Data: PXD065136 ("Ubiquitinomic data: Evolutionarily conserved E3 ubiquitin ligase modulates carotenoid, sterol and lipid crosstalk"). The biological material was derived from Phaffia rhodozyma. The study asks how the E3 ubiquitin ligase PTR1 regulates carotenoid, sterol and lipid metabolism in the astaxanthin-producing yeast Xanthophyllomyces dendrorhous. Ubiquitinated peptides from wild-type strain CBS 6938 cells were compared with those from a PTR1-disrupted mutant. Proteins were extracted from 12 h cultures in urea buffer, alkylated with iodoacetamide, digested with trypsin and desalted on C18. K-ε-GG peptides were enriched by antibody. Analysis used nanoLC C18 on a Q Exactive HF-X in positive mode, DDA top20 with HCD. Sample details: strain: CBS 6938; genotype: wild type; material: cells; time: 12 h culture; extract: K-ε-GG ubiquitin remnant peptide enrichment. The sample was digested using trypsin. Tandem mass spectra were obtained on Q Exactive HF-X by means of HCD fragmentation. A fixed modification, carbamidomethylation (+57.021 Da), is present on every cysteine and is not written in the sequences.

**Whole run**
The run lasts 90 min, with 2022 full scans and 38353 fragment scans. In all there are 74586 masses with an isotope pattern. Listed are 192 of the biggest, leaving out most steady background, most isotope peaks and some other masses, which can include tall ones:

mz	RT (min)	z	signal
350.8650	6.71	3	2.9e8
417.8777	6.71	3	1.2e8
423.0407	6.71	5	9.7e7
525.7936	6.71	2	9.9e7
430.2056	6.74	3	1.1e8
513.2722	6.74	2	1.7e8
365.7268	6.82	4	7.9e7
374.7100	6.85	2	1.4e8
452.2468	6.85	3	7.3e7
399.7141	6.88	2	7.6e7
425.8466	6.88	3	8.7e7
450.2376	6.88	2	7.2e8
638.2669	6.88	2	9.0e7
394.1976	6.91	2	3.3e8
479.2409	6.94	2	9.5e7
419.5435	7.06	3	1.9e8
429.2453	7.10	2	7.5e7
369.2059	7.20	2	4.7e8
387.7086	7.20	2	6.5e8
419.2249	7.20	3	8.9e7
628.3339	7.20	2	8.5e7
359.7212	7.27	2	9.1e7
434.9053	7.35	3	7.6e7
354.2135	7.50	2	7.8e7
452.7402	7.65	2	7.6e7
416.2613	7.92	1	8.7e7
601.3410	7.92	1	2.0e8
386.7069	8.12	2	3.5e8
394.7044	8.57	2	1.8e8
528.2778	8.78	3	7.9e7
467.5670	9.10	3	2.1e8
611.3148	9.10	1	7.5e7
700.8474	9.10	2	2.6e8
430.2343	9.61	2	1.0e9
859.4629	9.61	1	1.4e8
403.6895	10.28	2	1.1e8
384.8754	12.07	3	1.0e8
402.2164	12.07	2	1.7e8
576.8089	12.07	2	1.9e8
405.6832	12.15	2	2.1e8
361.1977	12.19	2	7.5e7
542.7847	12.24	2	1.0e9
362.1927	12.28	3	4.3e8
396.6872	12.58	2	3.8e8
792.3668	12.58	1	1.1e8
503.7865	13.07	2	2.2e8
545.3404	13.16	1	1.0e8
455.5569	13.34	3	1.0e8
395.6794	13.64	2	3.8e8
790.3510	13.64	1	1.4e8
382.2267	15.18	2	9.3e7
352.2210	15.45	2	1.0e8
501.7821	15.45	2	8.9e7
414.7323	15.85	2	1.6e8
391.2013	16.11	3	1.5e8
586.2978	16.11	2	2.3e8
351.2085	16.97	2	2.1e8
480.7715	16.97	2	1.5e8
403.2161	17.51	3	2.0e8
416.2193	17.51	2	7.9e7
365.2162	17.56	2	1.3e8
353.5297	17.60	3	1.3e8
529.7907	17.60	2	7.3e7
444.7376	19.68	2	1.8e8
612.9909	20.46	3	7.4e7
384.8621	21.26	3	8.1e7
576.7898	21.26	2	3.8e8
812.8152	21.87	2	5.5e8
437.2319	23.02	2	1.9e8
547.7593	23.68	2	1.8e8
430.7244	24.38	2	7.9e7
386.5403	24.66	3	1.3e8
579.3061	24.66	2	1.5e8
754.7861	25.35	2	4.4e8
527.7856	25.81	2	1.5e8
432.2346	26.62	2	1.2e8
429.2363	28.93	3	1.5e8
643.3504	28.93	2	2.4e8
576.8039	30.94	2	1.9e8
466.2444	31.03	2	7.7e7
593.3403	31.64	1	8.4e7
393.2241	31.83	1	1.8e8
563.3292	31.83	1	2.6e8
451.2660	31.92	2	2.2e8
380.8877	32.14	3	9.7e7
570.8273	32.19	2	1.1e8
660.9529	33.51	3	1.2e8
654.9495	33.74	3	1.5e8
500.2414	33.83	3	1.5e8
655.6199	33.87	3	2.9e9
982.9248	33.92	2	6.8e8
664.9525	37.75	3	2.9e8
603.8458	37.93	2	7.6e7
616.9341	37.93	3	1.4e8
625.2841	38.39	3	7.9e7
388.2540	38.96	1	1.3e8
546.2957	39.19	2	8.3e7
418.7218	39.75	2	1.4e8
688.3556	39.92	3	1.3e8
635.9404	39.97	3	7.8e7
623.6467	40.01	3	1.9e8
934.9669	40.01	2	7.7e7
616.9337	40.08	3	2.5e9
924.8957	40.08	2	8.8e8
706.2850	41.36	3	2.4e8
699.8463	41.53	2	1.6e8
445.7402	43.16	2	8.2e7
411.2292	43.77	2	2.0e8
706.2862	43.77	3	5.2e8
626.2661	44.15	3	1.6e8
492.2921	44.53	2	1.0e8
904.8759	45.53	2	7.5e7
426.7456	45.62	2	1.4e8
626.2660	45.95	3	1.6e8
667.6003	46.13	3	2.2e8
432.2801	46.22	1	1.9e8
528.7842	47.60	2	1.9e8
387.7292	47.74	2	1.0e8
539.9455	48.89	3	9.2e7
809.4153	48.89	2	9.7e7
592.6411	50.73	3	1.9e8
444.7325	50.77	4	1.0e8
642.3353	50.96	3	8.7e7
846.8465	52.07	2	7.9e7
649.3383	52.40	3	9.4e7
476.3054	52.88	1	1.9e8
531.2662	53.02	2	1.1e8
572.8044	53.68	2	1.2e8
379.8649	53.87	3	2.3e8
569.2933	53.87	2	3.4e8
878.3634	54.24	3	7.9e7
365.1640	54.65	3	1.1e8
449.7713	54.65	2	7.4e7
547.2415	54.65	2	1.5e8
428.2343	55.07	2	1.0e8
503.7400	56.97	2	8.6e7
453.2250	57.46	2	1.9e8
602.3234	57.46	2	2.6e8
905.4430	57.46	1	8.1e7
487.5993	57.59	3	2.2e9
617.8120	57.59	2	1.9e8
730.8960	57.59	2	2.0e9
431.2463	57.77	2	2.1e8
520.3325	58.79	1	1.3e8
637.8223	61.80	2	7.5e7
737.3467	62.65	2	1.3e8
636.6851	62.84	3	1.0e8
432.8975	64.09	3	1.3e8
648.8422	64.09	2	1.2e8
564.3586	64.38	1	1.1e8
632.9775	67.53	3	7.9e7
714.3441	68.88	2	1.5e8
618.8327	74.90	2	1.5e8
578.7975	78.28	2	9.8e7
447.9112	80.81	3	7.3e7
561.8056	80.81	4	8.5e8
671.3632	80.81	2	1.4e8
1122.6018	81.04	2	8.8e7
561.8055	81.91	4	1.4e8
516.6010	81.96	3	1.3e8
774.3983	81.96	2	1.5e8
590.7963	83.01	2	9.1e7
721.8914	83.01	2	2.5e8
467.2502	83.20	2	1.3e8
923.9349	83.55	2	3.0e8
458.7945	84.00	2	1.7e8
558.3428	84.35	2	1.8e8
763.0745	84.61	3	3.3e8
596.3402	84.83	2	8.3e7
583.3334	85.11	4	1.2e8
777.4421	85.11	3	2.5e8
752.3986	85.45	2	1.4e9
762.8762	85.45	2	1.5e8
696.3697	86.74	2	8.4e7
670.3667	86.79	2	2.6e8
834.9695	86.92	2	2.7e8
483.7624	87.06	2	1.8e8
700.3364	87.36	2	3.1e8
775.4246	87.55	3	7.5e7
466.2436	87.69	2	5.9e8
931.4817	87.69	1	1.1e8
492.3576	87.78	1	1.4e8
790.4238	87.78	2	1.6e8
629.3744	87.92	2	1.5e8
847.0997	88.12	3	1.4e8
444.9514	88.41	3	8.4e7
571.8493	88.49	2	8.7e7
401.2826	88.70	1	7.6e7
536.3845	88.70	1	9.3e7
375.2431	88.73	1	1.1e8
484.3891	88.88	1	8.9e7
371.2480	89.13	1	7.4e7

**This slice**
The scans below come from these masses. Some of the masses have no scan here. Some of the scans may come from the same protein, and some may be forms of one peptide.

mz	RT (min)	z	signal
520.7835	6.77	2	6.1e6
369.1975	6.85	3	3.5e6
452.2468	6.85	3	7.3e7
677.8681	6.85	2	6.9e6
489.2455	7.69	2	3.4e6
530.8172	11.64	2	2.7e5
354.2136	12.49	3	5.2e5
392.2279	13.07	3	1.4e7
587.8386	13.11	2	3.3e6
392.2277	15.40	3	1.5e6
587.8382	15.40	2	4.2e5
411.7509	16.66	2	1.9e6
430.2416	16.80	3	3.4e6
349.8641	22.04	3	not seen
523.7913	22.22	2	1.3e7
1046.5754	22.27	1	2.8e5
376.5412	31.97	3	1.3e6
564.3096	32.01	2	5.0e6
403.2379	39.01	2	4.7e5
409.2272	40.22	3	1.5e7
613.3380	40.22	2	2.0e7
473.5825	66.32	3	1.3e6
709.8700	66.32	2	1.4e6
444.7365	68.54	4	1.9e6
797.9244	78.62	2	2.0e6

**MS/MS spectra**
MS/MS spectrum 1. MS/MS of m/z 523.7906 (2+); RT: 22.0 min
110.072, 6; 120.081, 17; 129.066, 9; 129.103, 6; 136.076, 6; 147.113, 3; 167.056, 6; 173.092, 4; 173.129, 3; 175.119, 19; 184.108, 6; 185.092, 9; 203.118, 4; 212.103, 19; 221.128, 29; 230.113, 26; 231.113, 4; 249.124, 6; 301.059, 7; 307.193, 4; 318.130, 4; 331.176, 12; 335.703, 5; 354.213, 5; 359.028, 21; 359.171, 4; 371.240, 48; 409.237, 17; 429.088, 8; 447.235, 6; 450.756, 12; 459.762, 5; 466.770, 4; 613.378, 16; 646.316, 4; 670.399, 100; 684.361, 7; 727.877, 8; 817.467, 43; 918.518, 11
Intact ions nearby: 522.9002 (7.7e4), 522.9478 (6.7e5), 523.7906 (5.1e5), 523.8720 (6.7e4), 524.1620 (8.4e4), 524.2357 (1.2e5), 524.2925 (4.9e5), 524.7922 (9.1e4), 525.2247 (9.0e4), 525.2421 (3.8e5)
Peak annotations: {"175.119": "y1 +R", "371.240": "y3 +PV", "613.378": "y4 +K(gg)", "307.193": "y4²⁺", "670.399": "y5 +G", "335.703": "y5²⁺", "817.467": "y6 +F", "409.237": "y6²⁺", "918.518": "y7 +T", "459.762": "y7²⁺", "129.066": "b2 +GA", "230.113": "b3 +T", "354.213": "y3-NH3", "450.756": "y7-H2O²⁺", "212.103": "b3-H2O", "359.171": "b4-H2O", "173.092": "int. AT", "221.128": "int. TF-CO", "231.113": "int. TF-H2O", "249.124": "int. TF", "447.235": "int. FGK(gg)", "120.081": "imm. F"}
Best candidate: GATFGK(gg)PVR (confidence 99%)
Protein: Ribosomal protein L15 (A0A0F7SEZ5, Phaffia rhodozyma)

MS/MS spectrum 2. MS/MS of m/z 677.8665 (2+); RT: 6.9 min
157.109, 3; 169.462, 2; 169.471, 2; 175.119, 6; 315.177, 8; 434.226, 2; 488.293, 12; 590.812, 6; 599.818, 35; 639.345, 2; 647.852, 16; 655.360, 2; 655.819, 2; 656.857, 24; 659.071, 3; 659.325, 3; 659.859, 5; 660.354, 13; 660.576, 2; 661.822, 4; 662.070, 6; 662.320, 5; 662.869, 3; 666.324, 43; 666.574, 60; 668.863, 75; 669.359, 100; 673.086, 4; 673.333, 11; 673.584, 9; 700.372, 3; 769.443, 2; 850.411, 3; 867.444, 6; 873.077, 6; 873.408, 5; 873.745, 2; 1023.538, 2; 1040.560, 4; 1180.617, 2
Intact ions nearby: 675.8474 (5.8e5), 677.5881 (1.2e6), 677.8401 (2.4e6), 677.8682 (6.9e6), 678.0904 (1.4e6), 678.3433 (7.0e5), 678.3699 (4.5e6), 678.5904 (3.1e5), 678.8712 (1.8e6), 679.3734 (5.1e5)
Peak annotations: {"175.119": "y1 +R", "488.293": "y3 +K(gg)A", "700.372": "y5 +PD", "1040.560": "y8 +PSR", "315.177": "b3 +ASR", "655.360": "b6 +PSR", "867.444": "b8 +PD", "434.226": "b8²⁺", "1180.617": "b10 +K(gg)A", "590.812": "b10²⁺", "157.109": "y1-H2O", "1023.538": "y8-NH3", "850.411": "b8-NH3", "668.863": "precursor-H2O²⁺", "669.359": "precursor-NH3²⁺"}
Best candidate: ASRPSRPDK(gg)AR (confidence 90%)
Protein: Ribosomal protein L15 (A0A0F7SEZ5, Phaffia rhodozyma)

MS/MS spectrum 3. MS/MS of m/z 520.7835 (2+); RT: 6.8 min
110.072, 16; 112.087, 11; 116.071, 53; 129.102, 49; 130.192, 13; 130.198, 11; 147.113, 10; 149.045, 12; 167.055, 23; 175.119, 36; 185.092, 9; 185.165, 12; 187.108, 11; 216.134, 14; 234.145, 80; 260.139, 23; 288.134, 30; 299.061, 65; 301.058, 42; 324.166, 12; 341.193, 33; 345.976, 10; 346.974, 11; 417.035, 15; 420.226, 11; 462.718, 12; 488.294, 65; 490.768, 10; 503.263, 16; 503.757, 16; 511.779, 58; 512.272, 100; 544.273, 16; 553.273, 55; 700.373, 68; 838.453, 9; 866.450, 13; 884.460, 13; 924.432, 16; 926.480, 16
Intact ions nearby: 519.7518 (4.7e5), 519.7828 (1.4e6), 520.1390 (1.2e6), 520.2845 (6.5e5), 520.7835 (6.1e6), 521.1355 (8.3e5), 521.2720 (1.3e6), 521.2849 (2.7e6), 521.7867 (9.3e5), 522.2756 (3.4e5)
Against scan 2, this peptide measures about 314.17 Da lighter. Recurring here: scan 2's y1, y3 and y5. Shifted by that mass: that scan's b6 to 341.193 (b3 here), b8 to 553.273 (b5 here), b10 to 866.450 (b7 here).
Peak annotations: {"175.119": "y1 +R", "488.294": "y3 +K(gg)A", "700.373": "y5 +PD", "185.092": "b2 +PS", "341.193": "b3 +R", "553.273": "b5 +PD", "866.450": "b7 +K(gg)A", "420.226": "y6-NH3²⁺", "926.480": "y7-NH3", "324.166": "b3-NH3", "838.453": "a7", "511.779": "precursor-H2O²⁺", "512.272": "precursor-NH3²⁺", "112.087": "imm. R-NH3"}
Best candidate: PSRPDK(gg)AR (confidence 95%)
Protein: Ribosomal protein L15 (A0A0F7SEZ5, Phaffia rhodozyma)

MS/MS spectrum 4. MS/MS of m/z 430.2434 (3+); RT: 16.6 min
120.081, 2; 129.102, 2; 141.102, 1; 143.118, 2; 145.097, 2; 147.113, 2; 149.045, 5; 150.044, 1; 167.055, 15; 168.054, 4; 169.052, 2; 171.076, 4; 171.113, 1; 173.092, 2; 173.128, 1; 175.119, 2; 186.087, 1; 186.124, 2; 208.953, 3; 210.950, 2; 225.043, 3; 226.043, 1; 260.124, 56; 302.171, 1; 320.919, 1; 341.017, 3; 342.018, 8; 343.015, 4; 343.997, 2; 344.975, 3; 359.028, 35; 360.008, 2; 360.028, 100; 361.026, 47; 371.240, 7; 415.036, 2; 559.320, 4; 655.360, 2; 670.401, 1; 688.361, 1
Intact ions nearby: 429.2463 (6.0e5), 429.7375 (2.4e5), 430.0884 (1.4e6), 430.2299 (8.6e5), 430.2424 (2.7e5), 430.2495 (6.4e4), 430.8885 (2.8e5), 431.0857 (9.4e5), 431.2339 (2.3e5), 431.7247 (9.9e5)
Peak annotations: no assignments
Best candidate: not identified

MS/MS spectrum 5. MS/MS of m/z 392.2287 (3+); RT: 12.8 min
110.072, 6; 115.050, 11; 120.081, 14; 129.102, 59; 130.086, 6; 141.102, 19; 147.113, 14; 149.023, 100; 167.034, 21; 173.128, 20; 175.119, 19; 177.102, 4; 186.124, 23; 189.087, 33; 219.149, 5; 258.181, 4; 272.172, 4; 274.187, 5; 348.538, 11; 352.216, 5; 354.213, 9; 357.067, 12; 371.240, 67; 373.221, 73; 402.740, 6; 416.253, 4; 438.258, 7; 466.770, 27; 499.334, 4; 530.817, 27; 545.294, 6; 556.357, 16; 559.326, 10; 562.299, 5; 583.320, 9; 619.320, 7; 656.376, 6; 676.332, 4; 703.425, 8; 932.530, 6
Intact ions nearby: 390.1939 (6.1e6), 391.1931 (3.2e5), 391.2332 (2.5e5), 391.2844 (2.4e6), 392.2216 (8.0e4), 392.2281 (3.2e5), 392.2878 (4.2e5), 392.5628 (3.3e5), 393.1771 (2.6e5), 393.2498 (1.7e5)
Peak annotations: {"175.119": "y1 +R", "274.187": "y2 +V", "371.240": "y3 +P", "186.124": "y3²⁺", "499.334": "y4 +K", "556.357": "y5 +G", "703.425": "y6 +F", "352.216": "y6²⁺", "402.740": "y7²⁺ +T", "438.258": "y8²⁺ +A", "932.530": "y9 +G", "466.770": "y9²⁺", "619.320": "b5", "354.213": "y3-NH3", "177.102": "b3-H2O²⁺", "272.172": "a2", "120.081": "imm. F"}
Best candidate: K(gg)GATFGKPVR (confidence 99%)
Protein: Ribosomal protein L15 (A0A0F7SEZ5, Phaffia rhodozyma)

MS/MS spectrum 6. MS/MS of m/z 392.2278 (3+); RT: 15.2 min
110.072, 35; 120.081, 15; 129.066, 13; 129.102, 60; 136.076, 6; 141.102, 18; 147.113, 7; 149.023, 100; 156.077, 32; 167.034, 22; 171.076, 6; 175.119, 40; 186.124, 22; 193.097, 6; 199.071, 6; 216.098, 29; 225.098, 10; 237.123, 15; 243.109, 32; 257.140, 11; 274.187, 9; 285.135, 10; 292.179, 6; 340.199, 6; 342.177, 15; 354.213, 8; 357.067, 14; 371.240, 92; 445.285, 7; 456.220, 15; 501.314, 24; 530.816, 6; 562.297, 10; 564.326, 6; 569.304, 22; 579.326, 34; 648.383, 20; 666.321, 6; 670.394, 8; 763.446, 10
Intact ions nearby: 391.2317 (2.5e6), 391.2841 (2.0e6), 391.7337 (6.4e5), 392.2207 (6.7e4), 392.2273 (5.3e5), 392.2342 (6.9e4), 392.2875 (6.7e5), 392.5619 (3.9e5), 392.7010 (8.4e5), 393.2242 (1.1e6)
The same precursor as scan 5, but 2 min later. A modification may sit on another residue here, which would move the fragments between the two sites. The peaks in common include scan 5's y1, y2 and y3.
Peak annotations: {"175.119": "y1 +R", "274.187": "y2 +V", "371.240": "y3 +P", "670.394": "y5 +GK(gg)", "186.124": "b2 +KG", "562.297": "b6", "354.213": "y3-NH3", "120.081": "b3-H2O²⁺", "340.199": "b4-H2O"}
Best candidate: KGATFGK(gg)PVR (confidence 99%)
Protein: Ribosomal protein L15 (A0A0F7SEZ5, Phaffia rhodozyma)

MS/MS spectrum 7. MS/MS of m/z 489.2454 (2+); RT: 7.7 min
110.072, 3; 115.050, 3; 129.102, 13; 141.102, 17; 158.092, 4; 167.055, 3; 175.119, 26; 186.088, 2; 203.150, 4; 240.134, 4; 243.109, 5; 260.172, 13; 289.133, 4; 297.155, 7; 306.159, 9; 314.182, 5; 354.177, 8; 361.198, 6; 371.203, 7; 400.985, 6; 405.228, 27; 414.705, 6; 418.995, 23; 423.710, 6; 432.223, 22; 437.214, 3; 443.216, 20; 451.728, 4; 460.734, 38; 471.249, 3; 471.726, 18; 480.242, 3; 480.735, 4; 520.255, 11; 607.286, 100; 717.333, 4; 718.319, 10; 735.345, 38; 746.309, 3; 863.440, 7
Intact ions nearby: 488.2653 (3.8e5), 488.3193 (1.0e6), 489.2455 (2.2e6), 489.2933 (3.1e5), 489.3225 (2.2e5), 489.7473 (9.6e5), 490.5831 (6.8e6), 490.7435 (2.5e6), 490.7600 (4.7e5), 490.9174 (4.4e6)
Peak annotations: {"175.119": "y1 +R", "306.159": "y2 +M", "405.228": "y3 +V", "520.255": "y4 +D", "607.286": "y5 +S", "735.345": "y6 +Q", "371.203": "b2 +K(gg)Q", "158.092": "y1-NH3", "289.133": "y2-NH3", "717.333": "y6-H2O", "718.319": "y6-NH3", "354.177": "b2-NH3", "480.242": "precursor-H2O²⁺", "480.735": "precursor-NH3²⁺"}
Best candidate: K(gg)QSDVMR (confidence 99%)
Protein: Ribosomal protein L15 (A0A0F7SEZ5, Phaffia rhodozyma)

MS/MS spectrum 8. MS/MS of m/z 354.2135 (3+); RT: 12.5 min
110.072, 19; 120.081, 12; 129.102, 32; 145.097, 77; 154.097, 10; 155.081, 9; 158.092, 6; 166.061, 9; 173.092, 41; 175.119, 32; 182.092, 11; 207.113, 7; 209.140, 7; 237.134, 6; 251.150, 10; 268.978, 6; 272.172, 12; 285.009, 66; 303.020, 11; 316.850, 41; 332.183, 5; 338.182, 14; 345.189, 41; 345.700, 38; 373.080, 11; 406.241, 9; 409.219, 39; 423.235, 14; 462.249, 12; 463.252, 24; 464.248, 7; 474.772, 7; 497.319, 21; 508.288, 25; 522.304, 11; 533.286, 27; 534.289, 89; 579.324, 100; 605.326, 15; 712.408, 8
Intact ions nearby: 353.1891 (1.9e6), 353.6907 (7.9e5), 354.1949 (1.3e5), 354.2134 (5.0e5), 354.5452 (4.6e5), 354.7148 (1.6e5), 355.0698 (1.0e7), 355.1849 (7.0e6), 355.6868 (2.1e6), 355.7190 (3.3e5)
Peak annotations: {"175.119": "y1 +R", "345.700": "b7²⁺", "158.092": "y1-NH3", "120.081": "b3-H2O²⁺"}
Best candidate: KGATFGKPVR (confidence 60%)
Protein: Ribosomal protein L15 (A0A0F7SEZ5, Phaffia rhodozyma), if the peptide is right

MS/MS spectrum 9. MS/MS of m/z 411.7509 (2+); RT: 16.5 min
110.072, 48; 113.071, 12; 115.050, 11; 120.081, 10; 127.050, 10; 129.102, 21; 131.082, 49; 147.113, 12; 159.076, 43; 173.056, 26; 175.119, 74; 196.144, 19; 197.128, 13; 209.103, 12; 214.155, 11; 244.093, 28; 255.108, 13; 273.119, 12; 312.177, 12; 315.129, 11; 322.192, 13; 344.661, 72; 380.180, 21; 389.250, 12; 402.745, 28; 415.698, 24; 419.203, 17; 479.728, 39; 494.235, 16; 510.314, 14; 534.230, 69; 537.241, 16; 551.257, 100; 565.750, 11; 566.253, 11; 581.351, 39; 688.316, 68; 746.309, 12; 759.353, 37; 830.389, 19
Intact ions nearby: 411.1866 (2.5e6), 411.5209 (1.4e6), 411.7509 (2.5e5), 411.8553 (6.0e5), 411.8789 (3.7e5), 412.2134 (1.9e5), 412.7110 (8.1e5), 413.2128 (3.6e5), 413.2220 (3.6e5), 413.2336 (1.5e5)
Peak annotations: {"175.119": "y1 +R", "312.177": "y2 +H", "510.314": "y4 +VV", "581.351": "y5 +A", "214.155": "a2", "402.745": "precursor-H2O²⁺", "110.072": "imm. H"}
Best candidate: QLAVVHR (confidence 98%)
Protein: Ribosomal protein L15 (A0A0F7SEZ5, Phaffia rhodozyma)
Another precursor seems to contribute: TGNGAAAHGGFDR (3+), giving b2 159.076, b3 273.119, y4 494.235, y5 551.257, y6 688.316, y7 759.353, y8 830.389

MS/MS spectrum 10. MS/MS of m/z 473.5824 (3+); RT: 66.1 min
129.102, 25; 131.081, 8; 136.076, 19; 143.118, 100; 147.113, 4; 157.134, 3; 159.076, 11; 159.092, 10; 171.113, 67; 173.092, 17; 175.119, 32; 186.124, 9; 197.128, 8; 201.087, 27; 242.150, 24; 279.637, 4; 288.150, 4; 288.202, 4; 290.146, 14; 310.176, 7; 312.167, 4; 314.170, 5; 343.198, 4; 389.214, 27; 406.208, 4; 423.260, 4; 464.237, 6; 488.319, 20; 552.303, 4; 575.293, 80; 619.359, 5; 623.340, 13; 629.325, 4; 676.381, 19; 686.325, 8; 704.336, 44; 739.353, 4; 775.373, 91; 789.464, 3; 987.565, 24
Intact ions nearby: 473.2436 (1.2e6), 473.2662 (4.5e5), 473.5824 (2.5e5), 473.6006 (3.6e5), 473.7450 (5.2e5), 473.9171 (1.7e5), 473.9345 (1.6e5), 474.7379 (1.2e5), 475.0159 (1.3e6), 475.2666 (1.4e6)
Peak annotations: {"147.113": "y1 +K", "310.176": "y2 +Y", "423.260": "y3 +L", "552.303": "y4 +E", "623.340": "y5 +A", "129.102": "y1-H2O", "136.076": "imm. Y"}
Best candidate: GAYK(gg)YVAELYK (confidence 90%)
Protein: Ribosomal protein L15 (A0A0F7SEZ5, Phaffia rhodozyma)
Another precursor seems to contribute: TGSGKPTLGMSLLR (3+), giving b2 159.076, y1 175.119, y2 288.202, y4 488.319, y5 619.359, b7 629.325, y6 676.381, y7 789.464, y9 987.565

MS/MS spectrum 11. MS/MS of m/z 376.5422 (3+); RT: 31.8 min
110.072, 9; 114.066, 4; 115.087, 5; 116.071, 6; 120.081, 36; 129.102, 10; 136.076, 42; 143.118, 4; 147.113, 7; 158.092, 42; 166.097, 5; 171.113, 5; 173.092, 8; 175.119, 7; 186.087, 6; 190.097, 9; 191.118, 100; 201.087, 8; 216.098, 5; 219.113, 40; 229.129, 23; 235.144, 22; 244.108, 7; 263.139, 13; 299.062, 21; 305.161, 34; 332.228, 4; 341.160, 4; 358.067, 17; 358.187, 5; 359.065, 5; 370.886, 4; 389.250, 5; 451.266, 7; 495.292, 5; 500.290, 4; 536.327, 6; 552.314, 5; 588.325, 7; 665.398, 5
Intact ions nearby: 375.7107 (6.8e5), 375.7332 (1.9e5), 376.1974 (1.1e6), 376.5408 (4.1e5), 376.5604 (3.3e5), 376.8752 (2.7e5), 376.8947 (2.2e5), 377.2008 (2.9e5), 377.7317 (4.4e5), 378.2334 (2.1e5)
Peak annotations: {"147.113": "y1 +K", "389.250": "y2 +K(gg)", "552.314": "y3 +Y", "665.398": "y4 +L", "263.139": "b2 +YV", "129.102": "y1-H2O", "235.144": "a2", "136.076": "imm. Y"}
Best candidate: YVAELYK(gg)K (confidence 98%)
Protein: Ribosomal protein L15 (A0A0F7SEZ5, Phaffia rhodozyma)

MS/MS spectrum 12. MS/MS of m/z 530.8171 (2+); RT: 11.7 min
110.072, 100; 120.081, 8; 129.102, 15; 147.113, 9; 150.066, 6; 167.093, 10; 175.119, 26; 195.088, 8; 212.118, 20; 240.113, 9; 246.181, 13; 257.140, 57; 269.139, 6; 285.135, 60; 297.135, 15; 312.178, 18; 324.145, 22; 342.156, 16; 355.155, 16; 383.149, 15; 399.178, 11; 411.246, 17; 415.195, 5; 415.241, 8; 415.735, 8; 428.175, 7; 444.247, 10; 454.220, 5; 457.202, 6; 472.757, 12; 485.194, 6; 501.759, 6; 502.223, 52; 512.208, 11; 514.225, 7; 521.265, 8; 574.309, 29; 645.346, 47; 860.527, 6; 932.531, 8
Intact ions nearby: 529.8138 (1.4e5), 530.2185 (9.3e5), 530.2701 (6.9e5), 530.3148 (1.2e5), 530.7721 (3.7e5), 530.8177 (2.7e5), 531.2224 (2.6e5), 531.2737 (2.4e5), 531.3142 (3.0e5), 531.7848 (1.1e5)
Peak annotations: {"175.119": "y1 +R", "932.531": "y9", "120.081": "imm. F"}
Best candidate: KGATFGKPVR (confidence 60%)
Protein: Ribosomal protein L15 (A0A0F7SEZ5, Phaffia rhodozyma), if the peptide is right

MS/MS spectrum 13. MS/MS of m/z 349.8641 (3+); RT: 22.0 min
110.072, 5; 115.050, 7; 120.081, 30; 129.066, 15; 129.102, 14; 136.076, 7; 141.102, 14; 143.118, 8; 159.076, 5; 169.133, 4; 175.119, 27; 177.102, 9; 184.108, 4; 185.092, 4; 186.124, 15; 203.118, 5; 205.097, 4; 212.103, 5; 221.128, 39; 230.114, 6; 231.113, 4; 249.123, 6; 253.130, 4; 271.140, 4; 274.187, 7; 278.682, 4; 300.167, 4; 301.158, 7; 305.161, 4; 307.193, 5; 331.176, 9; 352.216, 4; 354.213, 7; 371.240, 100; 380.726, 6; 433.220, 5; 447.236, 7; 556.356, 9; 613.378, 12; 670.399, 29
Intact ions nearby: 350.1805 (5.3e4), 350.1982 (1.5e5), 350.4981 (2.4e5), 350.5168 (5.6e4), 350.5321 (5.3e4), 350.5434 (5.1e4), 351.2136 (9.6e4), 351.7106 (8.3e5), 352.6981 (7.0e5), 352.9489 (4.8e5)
Peak annotations: {"175.119": "y1 +R", "274.187": "y2 +V", "371.240": "y3 +P", "186.124": "y3²⁺", "613.378": "y4 +K(gg)", "307.193": "y4²⁺", "670.399": "y5 +G", "129.066": "b2 +GA", "230.114": "b3 +T", "354.213": "y3-NH3", "212.103": "b3-H2O", "177.102": "int. FG-CO", "205.097": "int. FG", "221.128": "int. TF-CO", "231.113": "int. TF-H2O", "249.123": "int. TF", "300.167": "int. GK(gg)", "447.236": "int. FGK(gg)", "120.081": "imm. F"}
Best candidate: GATFGK(gg)PVR selected as M+1 (confidence 99%)
Protein: Ribosomal protein L15 (A0A0F7SEZ5, Phaffia rhodozyma)

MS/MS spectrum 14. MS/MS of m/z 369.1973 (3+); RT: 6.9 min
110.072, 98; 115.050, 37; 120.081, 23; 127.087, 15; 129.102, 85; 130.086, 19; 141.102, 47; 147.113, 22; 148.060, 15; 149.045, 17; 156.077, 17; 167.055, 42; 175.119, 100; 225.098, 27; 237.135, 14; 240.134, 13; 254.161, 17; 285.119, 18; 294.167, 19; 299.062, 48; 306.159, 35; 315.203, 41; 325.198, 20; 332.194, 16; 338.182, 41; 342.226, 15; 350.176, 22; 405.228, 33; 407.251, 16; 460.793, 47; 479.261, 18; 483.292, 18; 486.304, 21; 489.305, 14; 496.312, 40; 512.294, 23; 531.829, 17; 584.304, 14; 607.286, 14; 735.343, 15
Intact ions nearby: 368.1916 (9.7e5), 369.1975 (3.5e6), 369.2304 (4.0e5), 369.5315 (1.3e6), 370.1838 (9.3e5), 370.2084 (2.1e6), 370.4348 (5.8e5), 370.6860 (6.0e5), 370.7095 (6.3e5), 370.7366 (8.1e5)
Compared with scan 7, the neutral mass is about 128.09 Da heavier. Recurring here: scan 7's y1, y2, y3, y5 and y6.
Peak annotations: {"175.119": "y1 +R", "306.159": "y2 +M", "405.228": "y3 +V", "607.286": "y5 +SD", "735.343": "y6 +Q"}
Best candidate: KK(gg)QSDVMR (confidence 75%); alternatively K(gg)KQSDVMR (confidence 25%)
The doubt is over which residue is modified.
Protein: Ribosomal protein L15 (A0A0F7SEZ5, Phaffia rhodozyma)

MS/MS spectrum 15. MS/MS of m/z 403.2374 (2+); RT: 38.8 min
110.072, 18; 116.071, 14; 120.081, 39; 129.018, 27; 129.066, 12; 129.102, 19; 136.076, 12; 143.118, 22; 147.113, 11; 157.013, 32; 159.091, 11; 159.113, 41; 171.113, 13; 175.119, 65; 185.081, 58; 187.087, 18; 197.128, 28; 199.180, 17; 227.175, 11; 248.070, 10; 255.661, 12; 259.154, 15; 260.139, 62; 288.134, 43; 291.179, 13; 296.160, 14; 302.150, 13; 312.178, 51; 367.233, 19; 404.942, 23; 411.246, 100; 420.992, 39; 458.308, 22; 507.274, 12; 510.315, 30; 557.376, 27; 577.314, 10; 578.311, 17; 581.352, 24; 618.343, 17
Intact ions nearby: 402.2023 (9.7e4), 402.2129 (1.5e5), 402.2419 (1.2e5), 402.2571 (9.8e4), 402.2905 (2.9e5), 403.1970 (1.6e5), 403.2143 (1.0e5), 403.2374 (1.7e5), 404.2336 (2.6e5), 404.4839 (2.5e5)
Compared with scan 9, this peptide measures about 17.03 Da lighter. Recurring here: scan 9's y1, y2, y4 and y5.
Peak annotations: {"175.119": "y1 +R", "312.178": "y2 +H", "411.246": "y3 +V", "510.315": "y4 +V", "255.661": "y4²⁺", "581.352": "y5 +A", "291.179": "y5²⁺", "296.160": "b3 +(pyro)-QLA", "197.128": "a2", "110.072": "imm. H"}
Best candidate: (pyro)-QLAVVHR (confidence 99%)
Protein: Ribosomal protein L15 (A0A0F7SEZ5, Phaffia rhodozyma)

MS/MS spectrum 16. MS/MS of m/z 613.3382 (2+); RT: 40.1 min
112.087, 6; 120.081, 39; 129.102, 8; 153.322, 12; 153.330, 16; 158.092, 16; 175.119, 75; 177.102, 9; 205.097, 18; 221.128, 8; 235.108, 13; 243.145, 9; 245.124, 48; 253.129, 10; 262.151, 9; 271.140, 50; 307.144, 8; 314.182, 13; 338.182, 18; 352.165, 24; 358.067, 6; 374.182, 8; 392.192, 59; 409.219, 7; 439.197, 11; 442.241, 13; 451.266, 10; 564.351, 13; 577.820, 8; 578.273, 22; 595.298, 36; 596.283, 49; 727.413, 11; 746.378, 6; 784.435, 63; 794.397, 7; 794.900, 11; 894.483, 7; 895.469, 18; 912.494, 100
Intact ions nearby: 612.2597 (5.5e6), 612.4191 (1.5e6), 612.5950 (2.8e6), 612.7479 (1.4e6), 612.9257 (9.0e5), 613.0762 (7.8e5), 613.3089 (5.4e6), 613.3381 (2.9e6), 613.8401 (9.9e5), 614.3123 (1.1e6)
Peak annotations: {"175.119": "y1 +R", "338.182": "y2 +Y", "451.266": "y3 +I", "564.351": "y4 +L", "727.413": "y5 +Y", "784.435": "y6 +G", "912.494": "y7 +Q", "577.820": "y8²⁺ +K(gg)", "314.182": "b2 +AK(gg)", "442.241": "b3 +Q", "158.092": "y1-NH3", "895.469": "y7-NH3", "112.087": "imm. R-NH3"}
Best candidate: AK(gg)QGYLIYR (confidence 99%)
Protein: Ribosomal protein L15 (A0A0F7SEZ5, Phaffia rhodozyma)

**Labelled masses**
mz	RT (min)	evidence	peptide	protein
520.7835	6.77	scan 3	PSRPDK(gg)AR	Ribosomal protein L15 (A0A0F7SEZ5)
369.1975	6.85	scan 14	KK(gg)QSDVMR (site uncertain)	Ribosomal protein L15 (A0A0F7SEZ5)
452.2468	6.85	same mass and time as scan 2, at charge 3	ASRPSRPDK(gg)AR	Ribosomal protein L15 (A0A0F7SEZ5)
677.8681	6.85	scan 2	ASRPSRPDK(gg)AR	Ribosomal protein L15 (A0A0F7SEZ5)
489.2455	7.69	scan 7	K(gg)QSDVMR	Ribosomal protein L15 (A0A0F7SEZ5)
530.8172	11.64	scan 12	KGATFGKPVR (uncertain)	Ribosomal protein L15 (A0A0F7SEZ5), if the peptide is right
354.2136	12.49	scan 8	KGATFGKPVR (uncertain)	Ribosomal protein L15 (A0A0F7SEZ5), if the peptide is right
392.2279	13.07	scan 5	K(gg)GATFGKPVR	Ribosomal protein L15 (A0A0F7SEZ5)
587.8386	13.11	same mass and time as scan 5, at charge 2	K(gg)GATFGKPVR	Ribosomal protein L15 (A0A0F7SEZ5)
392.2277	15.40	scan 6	KGATFGK(gg)PVR	Ribosomal protein L15 (A0A0F7SEZ5)
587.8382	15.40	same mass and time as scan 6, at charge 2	KGATFGK(gg)PVR	Ribosomal protein L15 (A0A0F7SEZ5)
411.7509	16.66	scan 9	QLAVVHR	Ribosomal protein L15 (A0A0F7SEZ5)
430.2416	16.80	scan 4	unknown	-
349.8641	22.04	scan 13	GATFGK(gg)PVR selected as M+1	Ribosomal protein L15 (A0A0F7SEZ5)
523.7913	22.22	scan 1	GATFGK(gg)PVR	Ribosomal protein L15 (A0A0F7SEZ5)
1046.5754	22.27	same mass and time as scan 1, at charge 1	GATFGK(gg)PVR	Ribosomal protein L15 (A0A0F7SEZ5)
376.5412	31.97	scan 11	YVAELYK(gg)K	Ribosomal protein L15 (A0A0F7SEZ5)
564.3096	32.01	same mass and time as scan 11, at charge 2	YVAELYK(gg)K	Ribosomal protein L15 (A0A0F7SEZ5)
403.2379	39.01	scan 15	(pyro)-QLAVVHR	Ribosomal protein L15 (A0A0F7SEZ5)
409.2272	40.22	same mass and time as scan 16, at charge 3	AK(gg)QGYLIYR	Ribosomal protein L15 (A0A0F7SEZ5)
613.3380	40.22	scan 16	AK(gg)QGYLIYR	Ribosomal protein L15 (A0A0F7SEZ5)
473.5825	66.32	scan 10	GAYK(gg)YVAELYK	Ribosomal protein L15 (A0A0F7SEZ5)
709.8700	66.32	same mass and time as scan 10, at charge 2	GAYK(gg)YVAELYK	Ribosomal protein L15 (A0A0F7SEZ5)
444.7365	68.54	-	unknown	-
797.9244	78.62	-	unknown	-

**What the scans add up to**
- Scans 1, 2, 3, 5, 6, 7, 9, 10, 11, 13, 14, 15 and 16: 10 peptides of Ribosomal protein L15 (A0A0F7SEZ5, Phaffia rhodozyma). These scans cover residues 2-20, 32-49, 55-63 and 77-86 of its 201 residues. Scans 8 and 12 may belong here too.